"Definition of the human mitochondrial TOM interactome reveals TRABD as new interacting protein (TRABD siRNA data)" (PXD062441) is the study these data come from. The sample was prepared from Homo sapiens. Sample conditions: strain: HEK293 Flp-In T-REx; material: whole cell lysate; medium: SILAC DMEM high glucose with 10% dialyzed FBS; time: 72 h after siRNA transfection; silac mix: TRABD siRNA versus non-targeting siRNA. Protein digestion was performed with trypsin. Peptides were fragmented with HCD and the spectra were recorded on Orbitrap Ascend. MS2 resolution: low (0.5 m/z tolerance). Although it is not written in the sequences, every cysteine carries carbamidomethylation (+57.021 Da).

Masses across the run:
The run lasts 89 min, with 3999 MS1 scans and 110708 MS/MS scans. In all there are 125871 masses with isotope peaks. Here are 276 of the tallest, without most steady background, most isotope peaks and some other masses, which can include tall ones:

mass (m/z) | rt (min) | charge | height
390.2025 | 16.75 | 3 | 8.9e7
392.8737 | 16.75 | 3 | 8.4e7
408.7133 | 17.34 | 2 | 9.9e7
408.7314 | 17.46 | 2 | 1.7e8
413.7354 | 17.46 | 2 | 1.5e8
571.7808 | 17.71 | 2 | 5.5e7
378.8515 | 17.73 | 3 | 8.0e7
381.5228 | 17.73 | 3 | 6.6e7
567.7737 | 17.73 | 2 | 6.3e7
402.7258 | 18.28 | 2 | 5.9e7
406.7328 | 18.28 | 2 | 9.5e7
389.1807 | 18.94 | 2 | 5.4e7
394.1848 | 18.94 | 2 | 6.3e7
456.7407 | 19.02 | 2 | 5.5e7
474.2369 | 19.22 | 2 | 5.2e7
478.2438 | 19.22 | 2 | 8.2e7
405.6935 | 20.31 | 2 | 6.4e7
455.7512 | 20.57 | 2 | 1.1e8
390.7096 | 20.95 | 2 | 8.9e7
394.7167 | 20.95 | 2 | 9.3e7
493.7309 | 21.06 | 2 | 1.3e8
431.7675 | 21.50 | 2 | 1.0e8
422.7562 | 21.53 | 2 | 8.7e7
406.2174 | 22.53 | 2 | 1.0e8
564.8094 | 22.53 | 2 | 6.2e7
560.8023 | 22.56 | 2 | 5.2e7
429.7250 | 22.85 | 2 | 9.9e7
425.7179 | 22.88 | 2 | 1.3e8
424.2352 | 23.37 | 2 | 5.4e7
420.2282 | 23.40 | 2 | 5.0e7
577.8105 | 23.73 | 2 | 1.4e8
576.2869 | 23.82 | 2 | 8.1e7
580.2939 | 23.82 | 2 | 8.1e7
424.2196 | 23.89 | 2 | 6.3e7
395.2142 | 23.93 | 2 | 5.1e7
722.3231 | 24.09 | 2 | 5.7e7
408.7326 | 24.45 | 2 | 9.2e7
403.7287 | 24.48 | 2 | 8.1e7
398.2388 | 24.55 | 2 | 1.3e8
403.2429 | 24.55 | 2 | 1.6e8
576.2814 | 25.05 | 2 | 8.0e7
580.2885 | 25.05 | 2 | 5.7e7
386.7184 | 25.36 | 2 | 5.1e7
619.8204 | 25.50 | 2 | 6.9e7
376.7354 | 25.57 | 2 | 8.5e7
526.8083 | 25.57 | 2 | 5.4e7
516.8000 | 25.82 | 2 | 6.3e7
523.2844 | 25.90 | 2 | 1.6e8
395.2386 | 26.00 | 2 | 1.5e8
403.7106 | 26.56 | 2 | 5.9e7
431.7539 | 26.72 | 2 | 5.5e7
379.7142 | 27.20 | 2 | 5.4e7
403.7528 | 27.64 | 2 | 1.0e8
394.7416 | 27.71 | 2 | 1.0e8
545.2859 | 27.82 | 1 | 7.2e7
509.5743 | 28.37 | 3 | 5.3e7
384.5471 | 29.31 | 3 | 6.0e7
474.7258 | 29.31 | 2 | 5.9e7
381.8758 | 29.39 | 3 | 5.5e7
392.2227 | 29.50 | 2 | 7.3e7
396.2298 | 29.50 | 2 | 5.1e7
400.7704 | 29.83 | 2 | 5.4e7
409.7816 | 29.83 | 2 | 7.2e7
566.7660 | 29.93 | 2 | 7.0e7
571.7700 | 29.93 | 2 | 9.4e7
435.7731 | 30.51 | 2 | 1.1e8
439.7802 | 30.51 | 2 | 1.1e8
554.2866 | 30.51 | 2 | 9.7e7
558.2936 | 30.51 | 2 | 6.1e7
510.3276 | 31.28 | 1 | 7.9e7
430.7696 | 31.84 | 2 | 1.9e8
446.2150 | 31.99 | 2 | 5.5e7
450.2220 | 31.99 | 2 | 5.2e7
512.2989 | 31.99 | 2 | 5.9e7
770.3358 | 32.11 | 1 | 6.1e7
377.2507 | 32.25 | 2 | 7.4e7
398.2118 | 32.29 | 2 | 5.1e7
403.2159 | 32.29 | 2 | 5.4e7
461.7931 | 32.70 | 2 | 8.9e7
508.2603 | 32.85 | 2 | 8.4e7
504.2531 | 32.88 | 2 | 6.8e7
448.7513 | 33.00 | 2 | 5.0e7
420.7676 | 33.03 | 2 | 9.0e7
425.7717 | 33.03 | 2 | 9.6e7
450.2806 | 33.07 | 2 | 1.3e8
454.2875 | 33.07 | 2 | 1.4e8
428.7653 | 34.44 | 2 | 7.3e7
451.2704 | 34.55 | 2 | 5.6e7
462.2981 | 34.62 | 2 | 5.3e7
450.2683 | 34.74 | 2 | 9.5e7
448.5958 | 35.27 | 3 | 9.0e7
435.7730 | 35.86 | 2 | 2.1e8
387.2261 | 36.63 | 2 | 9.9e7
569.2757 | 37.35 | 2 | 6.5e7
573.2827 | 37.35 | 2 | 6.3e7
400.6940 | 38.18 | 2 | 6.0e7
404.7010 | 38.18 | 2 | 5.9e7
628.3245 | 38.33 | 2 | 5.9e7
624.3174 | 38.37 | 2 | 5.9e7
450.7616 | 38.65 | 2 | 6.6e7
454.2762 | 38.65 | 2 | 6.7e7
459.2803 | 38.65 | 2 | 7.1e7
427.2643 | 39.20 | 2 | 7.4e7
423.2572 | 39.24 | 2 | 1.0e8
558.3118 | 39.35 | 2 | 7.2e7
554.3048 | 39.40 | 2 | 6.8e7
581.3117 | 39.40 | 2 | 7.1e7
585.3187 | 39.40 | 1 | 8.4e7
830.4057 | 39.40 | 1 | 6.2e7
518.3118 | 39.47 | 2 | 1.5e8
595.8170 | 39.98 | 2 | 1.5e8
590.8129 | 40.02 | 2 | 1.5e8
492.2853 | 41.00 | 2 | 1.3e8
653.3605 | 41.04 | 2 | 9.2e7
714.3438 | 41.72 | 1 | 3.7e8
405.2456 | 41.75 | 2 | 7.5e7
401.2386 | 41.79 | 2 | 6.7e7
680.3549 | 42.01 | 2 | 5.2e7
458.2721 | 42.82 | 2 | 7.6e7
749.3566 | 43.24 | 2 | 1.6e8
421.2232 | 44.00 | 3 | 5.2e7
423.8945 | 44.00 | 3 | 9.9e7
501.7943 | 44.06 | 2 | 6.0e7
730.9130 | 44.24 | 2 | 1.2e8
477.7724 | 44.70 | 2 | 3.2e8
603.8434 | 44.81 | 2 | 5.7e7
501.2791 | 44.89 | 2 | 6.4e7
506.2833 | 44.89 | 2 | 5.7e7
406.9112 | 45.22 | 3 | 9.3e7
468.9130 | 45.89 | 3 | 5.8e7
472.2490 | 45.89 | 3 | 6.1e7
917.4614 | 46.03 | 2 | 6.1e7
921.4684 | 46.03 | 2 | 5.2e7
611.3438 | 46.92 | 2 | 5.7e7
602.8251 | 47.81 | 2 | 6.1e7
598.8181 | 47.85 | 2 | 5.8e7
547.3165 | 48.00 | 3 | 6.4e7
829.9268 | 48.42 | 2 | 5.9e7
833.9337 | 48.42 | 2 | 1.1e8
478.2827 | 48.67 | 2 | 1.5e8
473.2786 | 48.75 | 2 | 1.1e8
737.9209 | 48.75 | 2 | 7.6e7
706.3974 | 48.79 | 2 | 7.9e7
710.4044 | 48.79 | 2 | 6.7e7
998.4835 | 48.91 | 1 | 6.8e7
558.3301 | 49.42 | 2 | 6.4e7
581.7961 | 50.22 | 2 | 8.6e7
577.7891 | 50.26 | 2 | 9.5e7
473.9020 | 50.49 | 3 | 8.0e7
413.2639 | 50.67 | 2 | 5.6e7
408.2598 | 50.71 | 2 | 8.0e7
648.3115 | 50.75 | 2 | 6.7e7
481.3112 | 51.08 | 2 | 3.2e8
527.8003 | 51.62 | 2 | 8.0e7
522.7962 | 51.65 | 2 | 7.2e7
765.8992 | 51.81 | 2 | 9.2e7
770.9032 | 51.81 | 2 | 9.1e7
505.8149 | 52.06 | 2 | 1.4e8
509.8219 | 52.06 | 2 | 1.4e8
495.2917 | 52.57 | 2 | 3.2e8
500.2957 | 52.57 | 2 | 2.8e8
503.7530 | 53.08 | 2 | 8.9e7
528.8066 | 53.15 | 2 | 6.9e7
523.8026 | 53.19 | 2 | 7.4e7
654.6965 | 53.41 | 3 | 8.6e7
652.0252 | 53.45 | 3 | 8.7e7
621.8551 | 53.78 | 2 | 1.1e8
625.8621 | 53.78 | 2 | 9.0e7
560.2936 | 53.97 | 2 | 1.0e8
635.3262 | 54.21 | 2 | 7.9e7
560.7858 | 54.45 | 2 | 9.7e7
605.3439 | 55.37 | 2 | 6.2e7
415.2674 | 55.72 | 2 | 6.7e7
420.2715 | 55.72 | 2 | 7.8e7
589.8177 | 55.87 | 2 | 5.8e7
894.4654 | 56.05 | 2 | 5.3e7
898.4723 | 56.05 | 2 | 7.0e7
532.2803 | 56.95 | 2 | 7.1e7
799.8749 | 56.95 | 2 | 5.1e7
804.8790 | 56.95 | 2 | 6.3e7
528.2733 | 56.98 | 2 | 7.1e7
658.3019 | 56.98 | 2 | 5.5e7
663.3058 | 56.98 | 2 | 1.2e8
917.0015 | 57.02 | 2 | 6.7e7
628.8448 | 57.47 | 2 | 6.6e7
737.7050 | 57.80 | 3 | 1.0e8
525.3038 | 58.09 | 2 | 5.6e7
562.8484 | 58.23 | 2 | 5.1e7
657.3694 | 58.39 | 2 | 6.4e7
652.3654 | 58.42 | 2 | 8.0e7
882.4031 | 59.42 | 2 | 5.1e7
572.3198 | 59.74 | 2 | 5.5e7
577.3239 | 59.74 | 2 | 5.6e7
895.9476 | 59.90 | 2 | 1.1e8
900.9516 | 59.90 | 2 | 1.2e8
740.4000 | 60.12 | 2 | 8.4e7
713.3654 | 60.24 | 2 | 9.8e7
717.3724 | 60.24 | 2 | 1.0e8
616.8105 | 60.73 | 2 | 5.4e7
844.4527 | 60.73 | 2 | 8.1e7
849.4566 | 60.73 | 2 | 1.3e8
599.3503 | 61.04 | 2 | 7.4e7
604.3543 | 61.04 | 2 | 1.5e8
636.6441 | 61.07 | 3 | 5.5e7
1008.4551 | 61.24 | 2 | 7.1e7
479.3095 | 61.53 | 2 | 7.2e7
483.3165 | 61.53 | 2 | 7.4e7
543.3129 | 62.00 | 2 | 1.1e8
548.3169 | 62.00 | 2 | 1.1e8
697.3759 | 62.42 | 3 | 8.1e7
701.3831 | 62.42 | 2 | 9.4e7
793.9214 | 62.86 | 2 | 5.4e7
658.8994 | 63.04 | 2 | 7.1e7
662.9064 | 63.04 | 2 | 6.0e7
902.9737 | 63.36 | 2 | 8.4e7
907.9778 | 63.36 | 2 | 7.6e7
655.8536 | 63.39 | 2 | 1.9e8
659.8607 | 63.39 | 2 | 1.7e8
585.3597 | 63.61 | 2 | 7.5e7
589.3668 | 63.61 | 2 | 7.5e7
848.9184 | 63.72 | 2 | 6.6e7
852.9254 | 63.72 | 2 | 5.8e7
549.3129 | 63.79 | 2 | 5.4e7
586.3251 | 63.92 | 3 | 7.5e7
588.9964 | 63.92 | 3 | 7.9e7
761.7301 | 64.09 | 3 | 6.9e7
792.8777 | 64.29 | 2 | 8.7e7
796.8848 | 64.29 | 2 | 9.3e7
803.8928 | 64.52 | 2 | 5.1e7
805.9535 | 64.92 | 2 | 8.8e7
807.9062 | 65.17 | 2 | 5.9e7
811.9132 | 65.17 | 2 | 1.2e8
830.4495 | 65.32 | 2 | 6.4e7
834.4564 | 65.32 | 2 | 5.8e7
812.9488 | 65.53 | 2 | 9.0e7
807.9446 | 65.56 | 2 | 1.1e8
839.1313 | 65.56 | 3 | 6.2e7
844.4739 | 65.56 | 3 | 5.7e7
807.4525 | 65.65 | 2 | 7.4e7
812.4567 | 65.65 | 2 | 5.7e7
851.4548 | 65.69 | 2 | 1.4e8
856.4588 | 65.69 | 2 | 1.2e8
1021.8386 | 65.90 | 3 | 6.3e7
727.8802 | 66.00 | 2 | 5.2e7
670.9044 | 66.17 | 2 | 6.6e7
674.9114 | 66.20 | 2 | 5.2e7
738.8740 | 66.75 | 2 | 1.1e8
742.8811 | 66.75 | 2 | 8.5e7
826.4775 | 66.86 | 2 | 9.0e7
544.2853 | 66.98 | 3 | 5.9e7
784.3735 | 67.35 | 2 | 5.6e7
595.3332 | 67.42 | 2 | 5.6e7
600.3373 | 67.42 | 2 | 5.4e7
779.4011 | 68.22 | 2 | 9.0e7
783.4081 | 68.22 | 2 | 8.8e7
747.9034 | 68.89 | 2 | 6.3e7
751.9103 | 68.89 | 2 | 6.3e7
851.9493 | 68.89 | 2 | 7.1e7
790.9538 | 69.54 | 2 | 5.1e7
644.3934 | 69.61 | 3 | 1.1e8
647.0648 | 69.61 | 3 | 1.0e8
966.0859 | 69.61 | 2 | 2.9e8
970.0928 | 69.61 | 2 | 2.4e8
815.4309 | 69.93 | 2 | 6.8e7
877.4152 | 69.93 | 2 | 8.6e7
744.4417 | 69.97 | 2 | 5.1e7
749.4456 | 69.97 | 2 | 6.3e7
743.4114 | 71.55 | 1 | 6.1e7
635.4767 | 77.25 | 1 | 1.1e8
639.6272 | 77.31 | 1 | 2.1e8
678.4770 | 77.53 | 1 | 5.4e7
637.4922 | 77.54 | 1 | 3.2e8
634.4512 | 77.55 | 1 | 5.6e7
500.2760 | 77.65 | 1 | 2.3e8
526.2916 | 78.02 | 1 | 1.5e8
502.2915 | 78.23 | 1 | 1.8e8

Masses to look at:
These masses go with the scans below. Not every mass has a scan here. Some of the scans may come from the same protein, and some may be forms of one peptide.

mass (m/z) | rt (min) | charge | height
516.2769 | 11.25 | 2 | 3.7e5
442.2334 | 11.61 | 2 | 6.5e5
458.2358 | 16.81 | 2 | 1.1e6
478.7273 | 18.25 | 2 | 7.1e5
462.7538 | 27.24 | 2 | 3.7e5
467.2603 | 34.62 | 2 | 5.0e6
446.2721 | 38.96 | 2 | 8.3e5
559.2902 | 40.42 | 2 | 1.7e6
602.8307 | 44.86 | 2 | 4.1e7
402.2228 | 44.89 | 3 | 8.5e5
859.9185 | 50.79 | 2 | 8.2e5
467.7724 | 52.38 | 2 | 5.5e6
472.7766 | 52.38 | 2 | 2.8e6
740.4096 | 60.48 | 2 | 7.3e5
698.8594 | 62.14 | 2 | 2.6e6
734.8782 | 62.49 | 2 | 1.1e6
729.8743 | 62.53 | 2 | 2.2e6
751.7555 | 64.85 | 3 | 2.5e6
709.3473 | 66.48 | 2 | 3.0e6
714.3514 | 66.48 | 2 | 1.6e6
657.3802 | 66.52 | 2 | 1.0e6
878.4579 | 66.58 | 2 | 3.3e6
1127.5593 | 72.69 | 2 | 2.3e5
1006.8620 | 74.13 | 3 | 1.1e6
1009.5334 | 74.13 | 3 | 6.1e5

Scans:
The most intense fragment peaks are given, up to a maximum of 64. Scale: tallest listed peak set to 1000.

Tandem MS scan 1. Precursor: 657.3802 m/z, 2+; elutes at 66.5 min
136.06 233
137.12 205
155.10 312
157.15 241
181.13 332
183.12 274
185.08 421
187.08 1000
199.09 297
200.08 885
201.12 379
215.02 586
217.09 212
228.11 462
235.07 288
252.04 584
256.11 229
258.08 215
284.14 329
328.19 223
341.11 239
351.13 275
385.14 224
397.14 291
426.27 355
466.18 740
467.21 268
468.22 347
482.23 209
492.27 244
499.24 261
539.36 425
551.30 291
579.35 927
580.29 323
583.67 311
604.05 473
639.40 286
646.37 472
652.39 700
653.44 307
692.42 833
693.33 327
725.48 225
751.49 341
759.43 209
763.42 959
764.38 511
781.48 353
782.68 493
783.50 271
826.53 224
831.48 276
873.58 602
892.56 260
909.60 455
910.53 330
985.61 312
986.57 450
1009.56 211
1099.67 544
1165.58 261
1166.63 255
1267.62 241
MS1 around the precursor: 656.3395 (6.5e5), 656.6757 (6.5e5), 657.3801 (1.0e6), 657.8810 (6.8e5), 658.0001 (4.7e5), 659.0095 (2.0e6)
Interpretation: TLLLNIFQDTK[Label:13C(6)15N(2)]
Assignment confidence: 99%
Explained peaks:
155.10  y1
256.11  y2
499.24  y4
646.37  y5
759.43  y6
873.58  y7
986.57  y8
1099.67  y9
328.19  b3
482.23  y4-NH3
187.08  a2

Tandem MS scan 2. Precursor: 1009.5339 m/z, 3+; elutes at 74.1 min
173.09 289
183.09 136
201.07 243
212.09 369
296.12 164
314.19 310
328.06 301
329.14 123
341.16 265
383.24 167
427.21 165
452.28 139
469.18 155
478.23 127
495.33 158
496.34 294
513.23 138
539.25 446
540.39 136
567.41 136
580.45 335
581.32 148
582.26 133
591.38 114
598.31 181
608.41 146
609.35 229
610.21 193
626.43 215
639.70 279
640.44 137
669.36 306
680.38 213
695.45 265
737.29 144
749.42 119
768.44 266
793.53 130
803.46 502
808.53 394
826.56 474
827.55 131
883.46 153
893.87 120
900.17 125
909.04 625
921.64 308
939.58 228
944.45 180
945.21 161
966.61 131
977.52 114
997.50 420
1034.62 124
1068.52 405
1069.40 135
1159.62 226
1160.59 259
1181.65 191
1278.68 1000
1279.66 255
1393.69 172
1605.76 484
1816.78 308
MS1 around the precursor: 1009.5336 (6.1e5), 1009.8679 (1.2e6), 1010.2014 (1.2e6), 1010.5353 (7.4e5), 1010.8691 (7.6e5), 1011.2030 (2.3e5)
Interpretation: TVLLSIQALLSAPNPDDPLANDVAEQWK[Label:13C(6)15N(2)]
Assignment confidence: 99%
Explained peaks:
341.16  y2
469.18  y3
598.31  y4
669.36  y5
768.44  y6
883.46  y7
997.50  y8
1068.52  y9
1181.65  y10
591.38  y10^2
1278.68  y11
1393.69  y12
1605.76  y14
803.46  y14^2
1816.78  y16
909.04  y16^2
944.45  y17^2
201.07  b2
314.19  b3
427.21  b4
826.56  b8
939.58  b9
452.28  y3-NH3
900.17  y16-H2O^2
183.09  b2-H2O
296.12  b3-H2O
496.34  b5-H2O
609.35  b6-H2O
921.64  b9-H2O
1034.62  b10-H2O
173.09  a2
808.53  b8-H2O or b16-H2O^2
827.55  b8 13C
1069.40  y9 13C

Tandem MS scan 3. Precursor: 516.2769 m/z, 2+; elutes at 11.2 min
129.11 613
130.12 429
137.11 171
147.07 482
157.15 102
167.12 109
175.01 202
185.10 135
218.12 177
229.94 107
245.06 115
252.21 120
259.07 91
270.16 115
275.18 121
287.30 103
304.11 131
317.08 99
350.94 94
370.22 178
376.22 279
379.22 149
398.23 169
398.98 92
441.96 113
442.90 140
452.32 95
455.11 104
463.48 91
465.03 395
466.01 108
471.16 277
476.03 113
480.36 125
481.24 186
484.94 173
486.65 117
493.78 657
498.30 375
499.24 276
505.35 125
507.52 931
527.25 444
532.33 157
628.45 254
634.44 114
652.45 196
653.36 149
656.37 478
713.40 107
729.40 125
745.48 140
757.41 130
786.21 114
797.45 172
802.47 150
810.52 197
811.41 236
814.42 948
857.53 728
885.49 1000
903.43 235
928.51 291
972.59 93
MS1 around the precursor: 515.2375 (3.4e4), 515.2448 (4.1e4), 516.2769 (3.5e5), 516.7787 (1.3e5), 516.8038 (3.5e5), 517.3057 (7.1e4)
Interpretation: RLQEETGAK
Assignment confidence: 99%
Explained peaks:
147.07  y1
218.12  y2
275.18  y3
376.22  y4
505.35  y5
634.44  y6
270.16  b2
398.23  b3
527.25  b4
656.37  b5
757.41  b6
814.42  b7
885.49  b8
252.21  b2-H2O
797.45  b7-NH3
370.22  a3
729.40  a6
129.11  a1 or y1-H2O
507.52  parent-H2O^2

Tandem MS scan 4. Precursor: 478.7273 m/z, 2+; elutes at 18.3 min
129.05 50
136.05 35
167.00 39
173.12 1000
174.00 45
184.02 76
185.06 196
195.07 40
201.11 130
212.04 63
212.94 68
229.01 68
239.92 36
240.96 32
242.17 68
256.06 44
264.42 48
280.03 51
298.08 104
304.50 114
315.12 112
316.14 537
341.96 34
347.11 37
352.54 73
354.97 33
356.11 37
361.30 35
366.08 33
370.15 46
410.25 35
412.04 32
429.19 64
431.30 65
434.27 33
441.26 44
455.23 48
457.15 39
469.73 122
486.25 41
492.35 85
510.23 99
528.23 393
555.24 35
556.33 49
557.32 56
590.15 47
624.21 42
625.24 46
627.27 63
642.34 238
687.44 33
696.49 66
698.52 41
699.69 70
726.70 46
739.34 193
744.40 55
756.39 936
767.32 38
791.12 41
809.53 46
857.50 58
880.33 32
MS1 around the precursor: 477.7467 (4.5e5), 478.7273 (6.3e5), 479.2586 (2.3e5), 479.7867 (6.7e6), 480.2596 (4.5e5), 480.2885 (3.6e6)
Interpretation: SINNPDMR[Label:13C(6)15N(4)]
Assignment confidence: 99%
Explained peaks:
185.06  y1
316.14  y2
431.30  y3
528.23  y4
642.34  y5
756.39  y6
201.11  b2
315.12  b3
429.19  b4
510.23  y4-H2O
625.24  y5-NH3
739.34  y6-NH3
298.08  b3-NH3
173.12  a2
469.73  parent-H2O^2

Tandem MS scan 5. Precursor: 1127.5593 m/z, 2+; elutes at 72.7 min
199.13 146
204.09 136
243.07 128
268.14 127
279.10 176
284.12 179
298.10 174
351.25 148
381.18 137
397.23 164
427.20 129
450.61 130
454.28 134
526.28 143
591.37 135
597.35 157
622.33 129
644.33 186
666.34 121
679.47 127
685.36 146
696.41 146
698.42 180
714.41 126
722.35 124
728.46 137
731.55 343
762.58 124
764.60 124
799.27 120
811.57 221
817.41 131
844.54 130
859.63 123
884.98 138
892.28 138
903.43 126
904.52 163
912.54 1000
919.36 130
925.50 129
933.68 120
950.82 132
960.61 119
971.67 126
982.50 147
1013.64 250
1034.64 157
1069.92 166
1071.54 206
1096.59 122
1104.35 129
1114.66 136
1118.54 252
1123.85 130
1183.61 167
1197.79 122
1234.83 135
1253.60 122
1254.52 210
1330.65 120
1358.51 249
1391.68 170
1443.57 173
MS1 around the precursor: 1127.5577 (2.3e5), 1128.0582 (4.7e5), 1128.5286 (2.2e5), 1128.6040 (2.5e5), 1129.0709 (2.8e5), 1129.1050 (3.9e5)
Interpretation: DSLDPSFTHAMQLLTAEIEK[Label:13C(6)15N(2)]
Assignment confidence: 99%
Explained peaks:
284.12  y2
397.23  y3
526.28  y4
597.35  y5
698.42  y6
811.57  y7
1183.61  y10
1254.52  y11
1391.68  y12
696.41  y12^2
912.54  y16^2
1071.54  b10
1330.65  b12
1443.57  b13
1034.64  y9-H2O
298.10  b3-H2O
982.50  b9-H2O
1118.54  parent-H2O^2

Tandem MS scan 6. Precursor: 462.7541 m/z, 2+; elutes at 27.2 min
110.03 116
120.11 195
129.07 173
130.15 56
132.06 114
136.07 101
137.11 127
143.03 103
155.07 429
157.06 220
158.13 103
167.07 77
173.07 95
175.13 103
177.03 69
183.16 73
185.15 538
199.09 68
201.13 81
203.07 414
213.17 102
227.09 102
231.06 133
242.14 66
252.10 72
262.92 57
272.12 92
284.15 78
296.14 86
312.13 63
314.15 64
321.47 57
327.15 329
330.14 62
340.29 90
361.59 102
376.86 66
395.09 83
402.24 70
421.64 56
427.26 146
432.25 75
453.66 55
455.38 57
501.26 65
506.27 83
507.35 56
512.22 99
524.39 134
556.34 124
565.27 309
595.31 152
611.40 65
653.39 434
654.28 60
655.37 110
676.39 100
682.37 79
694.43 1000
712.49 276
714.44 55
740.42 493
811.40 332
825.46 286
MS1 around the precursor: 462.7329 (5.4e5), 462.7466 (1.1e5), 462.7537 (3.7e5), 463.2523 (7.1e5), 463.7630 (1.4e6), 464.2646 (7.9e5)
Interpretation: LASPELER[Label:13C(6)15N(4)]
Assignment confidence: 99%
Explained peaks:
314.15  y2
427.26  y3
556.34  y4
653.39  y5
327.15  y5^2
740.42  y6
811.40  y7
272.12  b3
611.40  b6
296.14  y2-H2O
157.06  a2
185.15  y1 or b2
654.28  y5 13C

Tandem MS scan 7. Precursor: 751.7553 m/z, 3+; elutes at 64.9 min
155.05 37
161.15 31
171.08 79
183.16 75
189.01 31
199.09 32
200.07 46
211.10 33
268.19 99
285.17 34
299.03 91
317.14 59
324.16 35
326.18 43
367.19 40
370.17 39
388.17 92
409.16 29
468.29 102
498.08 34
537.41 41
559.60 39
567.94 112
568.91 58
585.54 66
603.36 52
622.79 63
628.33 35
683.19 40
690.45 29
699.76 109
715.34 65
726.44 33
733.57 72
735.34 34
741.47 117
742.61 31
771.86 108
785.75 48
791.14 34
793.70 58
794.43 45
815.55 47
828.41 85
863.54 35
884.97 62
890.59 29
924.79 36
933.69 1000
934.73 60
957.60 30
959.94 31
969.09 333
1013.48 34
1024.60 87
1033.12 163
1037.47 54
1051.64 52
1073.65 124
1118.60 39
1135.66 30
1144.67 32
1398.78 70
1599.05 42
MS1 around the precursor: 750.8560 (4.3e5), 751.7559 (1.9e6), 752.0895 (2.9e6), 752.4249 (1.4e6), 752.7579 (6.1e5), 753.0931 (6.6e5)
Interpretation: STQAPLIIR[Label:13C(6)15N(4)]PDSGNPLDTVLK[Label:13C(6)15N(2)]
Assignment confidence: 99%
Explained peaks:
155.05  y1
268.19  y2
367.19  y3
468.29  y4
1051.64  y10
715.34  y13^2
771.86  y14^2
828.41  y15^2
933.69  y17^2
969.09  y18^2
1033.12  y19^2
189.01  b2
317.14  b3
388.17  b4
890.59  y8-NH3
171.08  b2-H2O
299.03  b3-H2O
370.17  b4-H2O
161.15  a2

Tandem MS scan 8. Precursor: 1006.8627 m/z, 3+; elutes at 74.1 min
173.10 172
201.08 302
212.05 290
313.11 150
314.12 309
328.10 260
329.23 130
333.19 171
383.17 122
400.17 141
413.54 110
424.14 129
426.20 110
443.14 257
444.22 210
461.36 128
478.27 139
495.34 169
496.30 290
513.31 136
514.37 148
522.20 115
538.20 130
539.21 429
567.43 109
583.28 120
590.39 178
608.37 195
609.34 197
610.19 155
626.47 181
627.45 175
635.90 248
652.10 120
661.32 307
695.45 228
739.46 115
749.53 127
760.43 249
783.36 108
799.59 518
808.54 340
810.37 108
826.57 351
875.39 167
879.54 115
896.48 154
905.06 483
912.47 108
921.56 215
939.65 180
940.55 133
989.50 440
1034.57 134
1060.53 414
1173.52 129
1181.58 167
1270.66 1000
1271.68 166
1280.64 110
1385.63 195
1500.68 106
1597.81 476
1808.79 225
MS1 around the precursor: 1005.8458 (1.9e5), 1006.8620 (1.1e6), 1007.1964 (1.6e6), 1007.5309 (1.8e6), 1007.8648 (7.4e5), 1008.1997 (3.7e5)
Relative to scan 2, this peptide measures about 8.01 Da lighter. The peaks in common include that scan's b2, b3, b8 and b9. Moved by the same mass: that scan's y2 to 333.19, y3 to 461.36, y4 to 590.39, y5 to 661.32, y6 to 760.43.
Interpretation: TVLLSIQALLSAPNPDDPLANDVAEQWK
Assignment confidence: 99%
Explained peaks:
333.19  y2
461.36  y3
590.39  y4
661.32  y5
760.43  y6
875.39  y7
989.50  y8
495.34  y8^2
1060.53  y9
1173.52  y10
1270.66  y11
635.90  y11^2
1385.63  y12
1500.68  y13
1597.81  y14
799.59  y14^2
1808.79  y16
905.06  y16^2
201.08  b2
314.12  b3
514.37  b5
826.57  b8
939.65  b9
496.30  b5-H2O
609.34  b6-H2O
921.56  b9-H2O
173.10  a2
808.54  b8-H2O or b16-H2O^2
1271.68  y11 13C

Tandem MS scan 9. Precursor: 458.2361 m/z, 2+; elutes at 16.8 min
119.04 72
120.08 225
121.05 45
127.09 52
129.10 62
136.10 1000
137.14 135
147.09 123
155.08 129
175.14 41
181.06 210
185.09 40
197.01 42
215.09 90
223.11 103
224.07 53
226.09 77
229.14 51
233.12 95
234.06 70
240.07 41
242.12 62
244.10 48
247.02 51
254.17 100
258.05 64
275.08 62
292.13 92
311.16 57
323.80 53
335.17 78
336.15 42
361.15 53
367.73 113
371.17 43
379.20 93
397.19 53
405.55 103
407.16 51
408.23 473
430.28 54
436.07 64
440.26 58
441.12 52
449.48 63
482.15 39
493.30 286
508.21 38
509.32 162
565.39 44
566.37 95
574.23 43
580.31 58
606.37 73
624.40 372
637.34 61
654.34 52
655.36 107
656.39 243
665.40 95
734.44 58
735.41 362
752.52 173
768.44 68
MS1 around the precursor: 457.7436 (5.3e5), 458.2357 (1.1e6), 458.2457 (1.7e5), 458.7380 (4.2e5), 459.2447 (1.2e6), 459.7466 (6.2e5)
Interpretation: YQDTPGVK[Label:13C(6)15N(2)]
Assignment confidence: 99%
Explained peaks:
155.08  y1
254.17  y2
311.16  y3
408.23  y4
509.32  y5
624.40  y6
752.52  y7
292.13  b2
407.16  b3
508.21  b4
606.37  y6-H2O
734.44  y7-H2O
735.41  y7-NH3
367.73  y7-H2O^2
275.08  b2-NH3
379.20  a3

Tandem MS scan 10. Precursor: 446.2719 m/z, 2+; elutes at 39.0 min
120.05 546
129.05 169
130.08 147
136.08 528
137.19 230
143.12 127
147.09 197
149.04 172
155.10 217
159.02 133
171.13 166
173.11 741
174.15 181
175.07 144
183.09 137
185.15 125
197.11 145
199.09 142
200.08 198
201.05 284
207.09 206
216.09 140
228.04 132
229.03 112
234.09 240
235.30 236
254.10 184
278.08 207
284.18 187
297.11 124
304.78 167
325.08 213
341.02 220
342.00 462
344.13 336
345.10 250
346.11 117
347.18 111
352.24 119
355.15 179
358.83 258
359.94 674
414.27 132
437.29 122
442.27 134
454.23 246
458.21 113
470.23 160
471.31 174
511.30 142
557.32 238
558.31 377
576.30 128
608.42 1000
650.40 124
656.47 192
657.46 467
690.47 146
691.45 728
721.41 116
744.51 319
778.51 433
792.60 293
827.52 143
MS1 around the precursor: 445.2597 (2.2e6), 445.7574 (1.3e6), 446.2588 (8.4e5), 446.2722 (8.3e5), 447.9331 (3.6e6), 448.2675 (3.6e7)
Interpretation: IGLPGVAEK[Label:13C(6)15N(2)]
Assignment confidence: 99%
Explained peaks:
155.10  y1
355.15  y3
454.23  y4
511.30  y5
608.42  y6
304.78  y6^2
721.41  y7
778.51  y8
171.13  b2
143.12  a2
284.18  y2 or b3

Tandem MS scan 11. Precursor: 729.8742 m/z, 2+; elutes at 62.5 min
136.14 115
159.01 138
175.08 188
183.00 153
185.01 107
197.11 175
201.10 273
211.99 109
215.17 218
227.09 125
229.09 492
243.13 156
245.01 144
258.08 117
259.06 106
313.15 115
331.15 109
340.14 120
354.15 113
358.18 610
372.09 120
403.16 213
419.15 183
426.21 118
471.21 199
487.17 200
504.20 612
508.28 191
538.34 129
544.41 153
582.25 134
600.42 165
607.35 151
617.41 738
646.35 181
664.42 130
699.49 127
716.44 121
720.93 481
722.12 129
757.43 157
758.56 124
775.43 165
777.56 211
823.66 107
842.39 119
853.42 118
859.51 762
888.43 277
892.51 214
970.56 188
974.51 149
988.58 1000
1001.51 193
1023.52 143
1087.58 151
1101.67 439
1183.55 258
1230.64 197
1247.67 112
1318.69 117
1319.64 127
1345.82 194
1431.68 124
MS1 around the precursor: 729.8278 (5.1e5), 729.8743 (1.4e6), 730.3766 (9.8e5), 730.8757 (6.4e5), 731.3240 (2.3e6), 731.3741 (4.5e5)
Interpretation: LDELEELLTNNR
Assignment confidence: 99%
Explained peaks:
175.08  y1
403.16  y3
504.20  y4
617.41  y5
859.51  y7
988.58  y8
1101.67  y9
1230.64  y10
1345.82  y11
229.09  b2
358.18  b3
471.21  b4
600.42  b5
842.39  b7
487.17  y4-NH3
970.56  y8-H2O
340.14  b3-H2O
582.25  b5-H2O
201.10  a2
720.93  parent-H2O^2

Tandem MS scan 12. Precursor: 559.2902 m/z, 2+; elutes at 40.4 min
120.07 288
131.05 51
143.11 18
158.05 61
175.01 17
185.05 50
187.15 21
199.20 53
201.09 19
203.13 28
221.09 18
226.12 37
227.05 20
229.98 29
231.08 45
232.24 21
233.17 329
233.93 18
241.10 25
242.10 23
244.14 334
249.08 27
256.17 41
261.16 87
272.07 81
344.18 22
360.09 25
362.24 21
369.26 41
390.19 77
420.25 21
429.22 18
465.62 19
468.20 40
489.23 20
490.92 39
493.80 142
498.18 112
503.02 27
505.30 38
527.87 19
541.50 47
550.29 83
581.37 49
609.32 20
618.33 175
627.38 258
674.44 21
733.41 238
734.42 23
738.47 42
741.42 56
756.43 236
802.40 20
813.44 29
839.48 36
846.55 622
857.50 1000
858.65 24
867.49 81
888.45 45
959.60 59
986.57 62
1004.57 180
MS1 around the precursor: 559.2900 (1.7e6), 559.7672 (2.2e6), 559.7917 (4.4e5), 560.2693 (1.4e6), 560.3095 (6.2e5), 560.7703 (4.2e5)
Interpretation: LFTEEELAR[Label:13C(6)15N(4)]
Assignment confidence: 99%
Explained peaks:
185.05  y1
256.17  y2
369.26  y3
498.18  y4
627.38  y5
756.43  y6
857.50  y7
1004.57  y8
261.16  b2
362.24  b3
609.32  y5-H2O
738.47  y6-H2O
839.48  y7-H2O
986.57  y8-H2O
493.80  y8-H2O^2
344.18  b3-H2O
233.17  a2
550.29  parent-H2O^2
120.07  imm. F
858.65  y7 13C

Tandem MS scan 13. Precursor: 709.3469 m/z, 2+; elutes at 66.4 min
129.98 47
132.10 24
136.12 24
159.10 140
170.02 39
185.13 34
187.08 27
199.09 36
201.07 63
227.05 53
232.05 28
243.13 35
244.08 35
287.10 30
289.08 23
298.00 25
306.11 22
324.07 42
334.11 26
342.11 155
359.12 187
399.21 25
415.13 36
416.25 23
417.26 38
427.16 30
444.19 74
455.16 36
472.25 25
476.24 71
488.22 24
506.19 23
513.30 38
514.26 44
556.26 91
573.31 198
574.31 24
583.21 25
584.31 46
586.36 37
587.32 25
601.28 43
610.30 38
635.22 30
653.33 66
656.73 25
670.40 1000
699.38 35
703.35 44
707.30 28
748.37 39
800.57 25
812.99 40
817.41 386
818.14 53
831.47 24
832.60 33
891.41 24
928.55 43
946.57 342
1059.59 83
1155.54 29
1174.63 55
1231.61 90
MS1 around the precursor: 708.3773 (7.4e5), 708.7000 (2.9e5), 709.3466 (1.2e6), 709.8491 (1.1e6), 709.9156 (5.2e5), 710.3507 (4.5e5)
Interpretation: WGDIEFPPPFGR
Assignment confidence: 99%
Explained peaks:
232.05  y2
476.24  y4
573.31  y5
670.40  y6
817.41  y7
946.57  y8
1059.59  y9
1174.63  y10
1231.61  y11
244.08  b2
359.12  b3
472.25  b4
601.28  b5
748.37  b6
556.26  y5-NH3
653.33  y6-NH3
928.55  y8-H2O
342.11  b3-NH3
583.21  b5-H2O
444.19  a4
574.31  y5 13C

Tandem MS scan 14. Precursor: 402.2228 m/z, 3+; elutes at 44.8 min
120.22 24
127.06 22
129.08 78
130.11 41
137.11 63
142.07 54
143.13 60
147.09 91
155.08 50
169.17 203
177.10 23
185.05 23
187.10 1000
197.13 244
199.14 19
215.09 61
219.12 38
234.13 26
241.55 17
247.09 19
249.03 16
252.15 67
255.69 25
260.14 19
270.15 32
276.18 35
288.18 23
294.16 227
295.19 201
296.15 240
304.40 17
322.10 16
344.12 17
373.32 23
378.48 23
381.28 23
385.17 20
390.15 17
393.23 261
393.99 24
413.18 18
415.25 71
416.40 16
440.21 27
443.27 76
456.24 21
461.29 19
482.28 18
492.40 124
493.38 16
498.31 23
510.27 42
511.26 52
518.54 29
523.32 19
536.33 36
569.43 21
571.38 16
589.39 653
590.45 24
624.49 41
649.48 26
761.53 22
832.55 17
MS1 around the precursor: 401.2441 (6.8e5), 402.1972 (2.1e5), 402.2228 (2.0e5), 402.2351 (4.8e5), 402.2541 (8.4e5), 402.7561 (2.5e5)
Interpretation: APGFAHLAGLDK[Label:13C(6)15N(2)]
Assignment confidence: 90%
Explained peaks:
155.08  y1
270.15  y2
440.21  y4
511.26  y5
624.49  y6
761.53  y7
381.28  y7^2
169.17  b2
373.32  b4
187.10  b4^2
137.11  y1-H2O
252.15  y2-H2O
120.22  imm. F

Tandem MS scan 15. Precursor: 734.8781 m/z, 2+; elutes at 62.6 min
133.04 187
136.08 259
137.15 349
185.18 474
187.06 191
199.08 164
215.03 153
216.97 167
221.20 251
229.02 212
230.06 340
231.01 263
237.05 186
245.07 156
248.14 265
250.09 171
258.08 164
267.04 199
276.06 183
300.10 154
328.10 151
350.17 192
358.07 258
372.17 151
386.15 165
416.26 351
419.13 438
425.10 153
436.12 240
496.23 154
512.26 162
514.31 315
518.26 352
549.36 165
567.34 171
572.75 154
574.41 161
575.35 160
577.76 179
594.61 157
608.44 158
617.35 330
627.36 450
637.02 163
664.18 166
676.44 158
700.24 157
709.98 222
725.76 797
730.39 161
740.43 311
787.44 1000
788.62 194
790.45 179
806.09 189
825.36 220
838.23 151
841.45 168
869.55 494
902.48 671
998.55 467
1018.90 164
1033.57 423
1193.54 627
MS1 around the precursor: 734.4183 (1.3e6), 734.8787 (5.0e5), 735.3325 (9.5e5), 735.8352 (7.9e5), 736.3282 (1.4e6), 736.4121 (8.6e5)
Compared with scan 11, this peptide measures about 10.01 Da heavier. Recurring here: scan 11's b2 and b3. Moved by the same mass: scan 11's y1 to 185.18, y4 to 514.31, y5 to 627.36, y7 to 869.55, y8 to 998.55.
Interpretation: LDELEELLTNNR[Label:13C(6)15N(4)]
Assignment confidence: 99%
Explained peaks:
185.18  y1
514.31  y4
627.36  y5
740.43  y6
869.55  y7
998.55  y8
229.02  b2
358.07  b3
725.76  parent-H2O^2

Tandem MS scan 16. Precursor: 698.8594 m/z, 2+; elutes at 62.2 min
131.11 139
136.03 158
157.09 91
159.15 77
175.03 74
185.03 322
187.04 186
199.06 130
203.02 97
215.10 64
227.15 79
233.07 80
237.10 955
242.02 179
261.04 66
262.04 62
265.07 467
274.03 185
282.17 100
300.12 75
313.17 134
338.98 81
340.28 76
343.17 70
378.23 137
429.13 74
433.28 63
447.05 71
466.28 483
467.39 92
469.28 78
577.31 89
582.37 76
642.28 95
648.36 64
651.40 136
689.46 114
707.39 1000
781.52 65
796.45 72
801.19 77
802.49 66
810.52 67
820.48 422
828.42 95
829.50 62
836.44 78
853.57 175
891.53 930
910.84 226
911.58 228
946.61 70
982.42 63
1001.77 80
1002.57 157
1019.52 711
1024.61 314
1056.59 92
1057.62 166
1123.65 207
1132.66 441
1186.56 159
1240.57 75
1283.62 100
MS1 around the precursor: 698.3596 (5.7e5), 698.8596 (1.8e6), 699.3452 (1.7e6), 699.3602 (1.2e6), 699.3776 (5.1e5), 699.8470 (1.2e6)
Interpretation: TYLQALPYFDR[Label:13C(6)15N(4)]
Assignment confidence: 99%
Explained peaks:
185.03  y1
300.12  y2
707.39  y5
820.48  y6
891.53  y7
1019.52  y8
1132.66  y9
648.36  y10^2
265.07  b2
378.23  b3
577.31  b5
282.17  y2-H2O
802.49  y6-H2O
1002.57  y8-NH3
237.10  a2
136.03  imm. Y

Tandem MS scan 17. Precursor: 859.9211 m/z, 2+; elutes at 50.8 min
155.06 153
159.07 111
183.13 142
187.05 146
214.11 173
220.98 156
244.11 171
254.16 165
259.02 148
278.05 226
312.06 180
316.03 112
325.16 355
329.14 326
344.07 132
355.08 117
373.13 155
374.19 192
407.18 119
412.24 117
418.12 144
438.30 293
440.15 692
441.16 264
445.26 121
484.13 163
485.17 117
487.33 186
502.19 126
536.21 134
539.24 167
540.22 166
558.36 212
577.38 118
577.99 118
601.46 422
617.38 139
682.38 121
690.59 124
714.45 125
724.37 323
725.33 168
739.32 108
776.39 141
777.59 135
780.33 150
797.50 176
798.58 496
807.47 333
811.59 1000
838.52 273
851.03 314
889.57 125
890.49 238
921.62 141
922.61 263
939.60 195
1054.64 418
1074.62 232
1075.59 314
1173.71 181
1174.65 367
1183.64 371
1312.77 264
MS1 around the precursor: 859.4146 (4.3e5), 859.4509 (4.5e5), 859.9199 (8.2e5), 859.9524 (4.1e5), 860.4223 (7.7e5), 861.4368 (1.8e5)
Interpretation: YGGEEEDQPIYLAVK[Label:13C(6)15N(2)]
Assignment confidence: 99%
Explained peaks:
155.06  y1
254.16  y2
325.16  y3
438.30  y4
601.46  y5
714.45  y6
811.59  y7
939.60  y8
1054.64  y9
1183.64  y10
1312.77  y11
220.98  b2
278.05  b3
407.18  b4
536.21  b5
780.33  b7
922.61  y8-NH3
851.03  parent-H2O^2

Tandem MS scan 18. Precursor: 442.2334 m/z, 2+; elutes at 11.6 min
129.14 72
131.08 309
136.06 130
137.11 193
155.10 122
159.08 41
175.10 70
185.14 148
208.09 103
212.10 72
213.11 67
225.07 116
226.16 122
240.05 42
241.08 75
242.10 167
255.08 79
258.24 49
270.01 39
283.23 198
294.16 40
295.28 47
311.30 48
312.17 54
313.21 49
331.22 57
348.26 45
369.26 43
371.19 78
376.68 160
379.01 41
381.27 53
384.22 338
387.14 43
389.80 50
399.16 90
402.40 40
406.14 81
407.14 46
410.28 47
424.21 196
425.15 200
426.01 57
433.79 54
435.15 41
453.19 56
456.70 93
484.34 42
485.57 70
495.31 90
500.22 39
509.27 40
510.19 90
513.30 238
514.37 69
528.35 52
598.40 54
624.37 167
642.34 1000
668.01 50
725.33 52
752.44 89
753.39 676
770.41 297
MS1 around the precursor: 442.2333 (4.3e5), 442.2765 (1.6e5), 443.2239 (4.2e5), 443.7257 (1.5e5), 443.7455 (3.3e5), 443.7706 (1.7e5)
Interpretation: LQEETGAK[Label:13C(6)15N(2)]
Assignment confidence: 99%
Explained peaks:
155.10  y1
226.16  y2
283.23  y3
384.22  y4
513.30  y5
642.34  y6
770.41  y7
242.10  b2
371.19  b3
500.22  b4
137.11  y1-H2O
208.09  y2-H2O
495.31  y5-H2O
624.37  y6-H2O
752.44  y7-H2O
753.39  y7-NH3
376.68  y7-H2O^2
225.07  b2-NH3
514.37  y5 13C

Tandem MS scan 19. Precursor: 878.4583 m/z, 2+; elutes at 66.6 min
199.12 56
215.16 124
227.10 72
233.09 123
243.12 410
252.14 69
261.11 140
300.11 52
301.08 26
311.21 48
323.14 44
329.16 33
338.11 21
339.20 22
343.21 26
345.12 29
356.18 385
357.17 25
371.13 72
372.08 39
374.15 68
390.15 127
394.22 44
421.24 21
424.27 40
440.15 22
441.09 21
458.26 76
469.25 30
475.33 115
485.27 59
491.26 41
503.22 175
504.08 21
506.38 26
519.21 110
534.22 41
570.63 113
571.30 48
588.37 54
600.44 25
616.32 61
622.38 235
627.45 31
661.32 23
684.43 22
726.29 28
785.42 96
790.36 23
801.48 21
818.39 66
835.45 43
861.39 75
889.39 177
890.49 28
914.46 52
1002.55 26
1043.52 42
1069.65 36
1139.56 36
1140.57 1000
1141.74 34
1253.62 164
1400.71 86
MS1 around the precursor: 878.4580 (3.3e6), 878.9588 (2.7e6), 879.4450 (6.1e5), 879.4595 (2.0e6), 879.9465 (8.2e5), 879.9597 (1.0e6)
Interpretation: LELFLPEEYPMAAPK[Label:13C(6)15N(2)]
Assignment confidence: 99%
Explained peaks:
252.14  y2
323.14  y3
394.22  y4
622.38  y6
785.42  y7
914.46  y8
1043.52  y9
1140.57  y10
570.63  y10^2
1253.62  y11
627.45  y11^2
1400.71  y12
243.12  b2
356.18  b3
503.22  b4
616.32  b5
338.11  b3-H2O
339.20  b3-NH3
485.27  b4-H2O
215.16  a2
475.33  a4
588.37  a5
357.17  b3 13C
504.08  b4 13C
1141.74  y10 13C

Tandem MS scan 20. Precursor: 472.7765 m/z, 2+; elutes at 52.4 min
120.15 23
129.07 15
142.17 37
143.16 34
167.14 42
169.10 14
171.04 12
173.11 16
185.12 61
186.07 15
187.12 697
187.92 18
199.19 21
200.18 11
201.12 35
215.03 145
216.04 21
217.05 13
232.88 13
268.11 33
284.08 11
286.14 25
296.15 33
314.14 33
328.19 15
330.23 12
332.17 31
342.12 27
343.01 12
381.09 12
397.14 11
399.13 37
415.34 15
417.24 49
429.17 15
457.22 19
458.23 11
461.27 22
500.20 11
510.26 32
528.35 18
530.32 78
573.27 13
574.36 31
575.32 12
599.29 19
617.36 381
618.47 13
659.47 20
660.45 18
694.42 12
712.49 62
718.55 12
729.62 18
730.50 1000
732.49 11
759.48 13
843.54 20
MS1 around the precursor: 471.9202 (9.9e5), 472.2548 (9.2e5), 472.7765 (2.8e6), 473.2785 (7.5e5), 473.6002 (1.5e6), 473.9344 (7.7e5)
Interpretation: TILSLMTR[Label:13C(6)15N(4)]
Assignment confidence: 99%
Explained peaks:
185.12  y1
286.14  y2
417.24  y3
530.32  y4
617.36  y5
730.50  y6
843.54  y7
215.03  b2
167.14  y1-H2O
268.11  y2-H2O
399.13  y3-H2O
712.49  y6-H2O
510.26  b5-H2O
187.12  a2
618.47  y5 13C

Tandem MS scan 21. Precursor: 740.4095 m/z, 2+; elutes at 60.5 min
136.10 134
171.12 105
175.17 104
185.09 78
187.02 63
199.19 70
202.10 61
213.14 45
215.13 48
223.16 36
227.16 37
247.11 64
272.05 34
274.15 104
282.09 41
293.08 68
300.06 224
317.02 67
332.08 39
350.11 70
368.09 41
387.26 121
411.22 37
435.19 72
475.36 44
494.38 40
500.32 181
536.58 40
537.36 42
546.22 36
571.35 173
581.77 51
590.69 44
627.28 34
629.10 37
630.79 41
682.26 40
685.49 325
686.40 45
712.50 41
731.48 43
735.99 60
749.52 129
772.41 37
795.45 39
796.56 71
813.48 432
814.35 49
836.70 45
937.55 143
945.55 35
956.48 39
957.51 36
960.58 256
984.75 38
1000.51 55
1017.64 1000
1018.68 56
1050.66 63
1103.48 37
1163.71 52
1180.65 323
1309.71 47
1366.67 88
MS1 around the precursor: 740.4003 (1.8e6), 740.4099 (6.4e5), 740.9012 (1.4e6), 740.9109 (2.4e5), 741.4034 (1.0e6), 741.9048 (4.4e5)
Interpretation: NSDLLTSPDVGLLK[Label:13C(6)15N(2)]
Assignment confidence: 90%
Explained peaks:
537.36  y5
749.52  y7
836.70  y8
937.55  y9
1050.66  y10
1163.71  y11
202.10  b2
317.02  b3
185.09  b2-NH3
300.06  b3-NH3
627.28  b6-NH3

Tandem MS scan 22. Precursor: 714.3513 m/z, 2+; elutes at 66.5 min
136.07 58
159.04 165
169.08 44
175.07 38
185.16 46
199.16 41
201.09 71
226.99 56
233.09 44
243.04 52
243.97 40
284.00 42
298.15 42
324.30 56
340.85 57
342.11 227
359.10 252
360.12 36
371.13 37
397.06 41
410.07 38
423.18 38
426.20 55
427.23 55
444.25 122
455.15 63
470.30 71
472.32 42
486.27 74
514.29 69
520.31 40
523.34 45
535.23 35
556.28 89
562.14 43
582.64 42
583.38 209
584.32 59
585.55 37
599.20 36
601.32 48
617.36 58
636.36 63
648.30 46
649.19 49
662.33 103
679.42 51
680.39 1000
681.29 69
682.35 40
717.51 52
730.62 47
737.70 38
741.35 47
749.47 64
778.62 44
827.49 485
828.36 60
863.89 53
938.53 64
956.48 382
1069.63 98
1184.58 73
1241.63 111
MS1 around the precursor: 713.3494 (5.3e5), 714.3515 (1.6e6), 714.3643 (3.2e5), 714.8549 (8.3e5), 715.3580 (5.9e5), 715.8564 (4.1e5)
Compared with scan 13, the neutral mass is about 10.01 Da heavier. Shared peaks include scan 13's b3, b4 and b5. Moved by the same mass: that scan's y4 to 486.27, y5 to 583.38, y6 to 680.39, y7 to 827.49, y8 to 956.48.
Interpretation: WGDIEFPPPFGR[Label:13C(6)15N(4)]
Assignment confidence: 99%
Explained peaks:
185.16  y1
486.27  y4
583.38  y5
680.39  y6
827.49  y7
956.48  y8
1069.63  y9
1184.58  y10
1241.63  y11
359.10  b3
472.32  b4
601.32  b5
371.13  y3-H2O
662.33  y6-H2O
938.53  y8-H2O
342.11  b3-NH3
444.25  a4
360.12  b3 13C
584.32  y5 13C
681.29  y6 13C
828.36  y7 13C

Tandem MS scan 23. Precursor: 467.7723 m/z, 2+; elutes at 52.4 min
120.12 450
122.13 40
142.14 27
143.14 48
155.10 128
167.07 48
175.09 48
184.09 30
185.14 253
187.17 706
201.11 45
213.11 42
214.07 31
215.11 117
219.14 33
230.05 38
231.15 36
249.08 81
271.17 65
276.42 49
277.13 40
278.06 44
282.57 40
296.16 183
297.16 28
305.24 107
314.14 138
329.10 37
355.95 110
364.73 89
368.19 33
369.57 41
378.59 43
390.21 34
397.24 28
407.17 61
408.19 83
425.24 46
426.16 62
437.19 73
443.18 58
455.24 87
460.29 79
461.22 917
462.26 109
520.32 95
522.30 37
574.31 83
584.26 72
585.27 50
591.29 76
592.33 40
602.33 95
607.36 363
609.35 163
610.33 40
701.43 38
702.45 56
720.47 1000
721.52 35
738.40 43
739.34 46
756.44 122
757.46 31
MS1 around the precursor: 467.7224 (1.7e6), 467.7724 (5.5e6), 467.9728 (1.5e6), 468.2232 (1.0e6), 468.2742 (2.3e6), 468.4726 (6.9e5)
Relative to scan 20, this peptide measures about 10.01 Da lighter. Shared peaks include scan 20's b2. Moved by the same mass: scan 20's y1 to 175.09, y3 to 407.17, y4 to 520.32, y5 to 607.36, y6 to 720.47.
Interpretation: TILSLMTR
Assignment confidence: 99%
Explained peaks:
175.09  y1
407.17  y3
520.32  y4
607.36  y5
720.47  y6
215.11  b2
390.21  y3-NH3
702.45  y6-H2O
397.24  b4-H2O
187.17  a2
721.52  y6 13C

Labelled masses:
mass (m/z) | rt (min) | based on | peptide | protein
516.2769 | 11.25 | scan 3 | RLQEETGAK | KHDRBS1 (or a close relative)
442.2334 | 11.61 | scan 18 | LQEETGAK[Label:13C(6)15N(2)] | KHDRBS1 (or a close relative)
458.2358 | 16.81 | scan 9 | YQDTPGVK[Label:13C(6)15N(2)] | ACLY
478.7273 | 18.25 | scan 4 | SINNPDMR[Label:13C(6)15N(4)] | ACLY
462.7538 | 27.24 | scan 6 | LASPELER[Label:13C(6)15N(4)] | JUN (or a close relative)
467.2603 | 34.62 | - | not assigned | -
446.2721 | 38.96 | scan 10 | IGLPGVAEK[Label:13C(6)15N(2)] | EXOSC5
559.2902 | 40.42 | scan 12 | LFTEEELAR[Label:13C(6)15N(4)] | NENF
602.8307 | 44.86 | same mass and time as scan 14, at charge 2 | APGFAHLAGLDK[Label:13C(6)15N(2)] | NDUFS2
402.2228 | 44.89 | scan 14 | APGFAHLAGLDK[Label:13C(6)15N(2)] | NDUFS2
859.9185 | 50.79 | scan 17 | YGGEEEDQPIYLAVK[Label:13C(6)15N(2)] | NENF
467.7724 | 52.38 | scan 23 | TILSLMTR | ACLY
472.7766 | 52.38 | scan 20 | TILSLMTR[Label:13C(6)15N(4)] | ACLY
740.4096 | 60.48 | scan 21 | NSDLLTSPDVGLLK[Label:13C(6)15N(2)] | JUN
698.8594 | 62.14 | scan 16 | TYLQALPYFDR[Label:13C(6)15N(4)] | NDUFS2
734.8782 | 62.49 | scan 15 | LDELEELLTNNR[Label:13C(6)15N(4)] | NDUFS2
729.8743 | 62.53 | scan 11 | LDELEELLTNNR | NDUFS2
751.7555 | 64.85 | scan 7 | STQAPLIIR[Label:13C(6)15N(4)]PDSGNPLDTVLK[Label:13C(6)15N(2)] | NAMPT
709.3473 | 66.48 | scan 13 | WGDIEFPPPFGR | ACLY
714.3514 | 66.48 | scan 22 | WGDIEFPPPFGR[Label:13C(6)15N(4)] | ACLY
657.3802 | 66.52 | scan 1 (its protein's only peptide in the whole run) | TLLLNIFQDTK[Label:13C(6)15N(2)] | ERO1B (rests on one peptide)
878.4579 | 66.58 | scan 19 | LELFLPEEYPMAAPK[Label:13C(6)15N(2)] | UBE2N
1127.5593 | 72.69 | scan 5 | DSLDPSFTHAMQLLTAEIEK[Label:13C(6)15N(2)] | KHDRBS1
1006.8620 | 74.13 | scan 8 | TVLLSIQALLSAPNPDDPLANDVAEQWK | UBE2N
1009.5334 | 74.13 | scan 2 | TVLLSIQALLSAPNPDDPLANDVAEQWK[Label:13C(6)15N(2)] | UBE2N

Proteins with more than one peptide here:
- Scans 2, 8 and 19: 2 peptides of Ubiquitin-conjugating enzyme E2 N (UBE2N, P61088). These scans cover residues 54-68 and 103-130 of its 152 residues.
- Scans 3, 5 and 18: 3 peptides of KH domain-containing, RNA-binding, signal transduction-associated protein 1 (KHDRBS1, Q07666). These scans cover residues 112-131 and 186-194 of its 443 residues. 2 of the peptides could also come from a close relative.
- Scans 4, 9, 13, 20, 22 and 23: 4 peptides of ATP-citrate synthase (ACLY, P53396). These scans cover residues 233-244, 322-329, 704-711 and 979-986 of its 1101 residues.
- Scans 6 and 21: 2 peptides of Transcription factor Jun (JUN, P05412). These scans cover residues 57-78 of its 331 residues. 1 of the peptides could also come from a close relative.
- Scans 11, 14, 15 and 16: 3 peptides of NADH dehydrogenase [ubiquinone] iron-sulfur protein 2, mitochondrial (NDUFS2, O75306). These scans cover residues 128-138, 255-266 and 426-437 of its 463 residues.
- Scans 12 and 17: 2 peptides of Neudesin (NENF, Q9UMX5). These scans cover residues 46-69 of its 172 residues.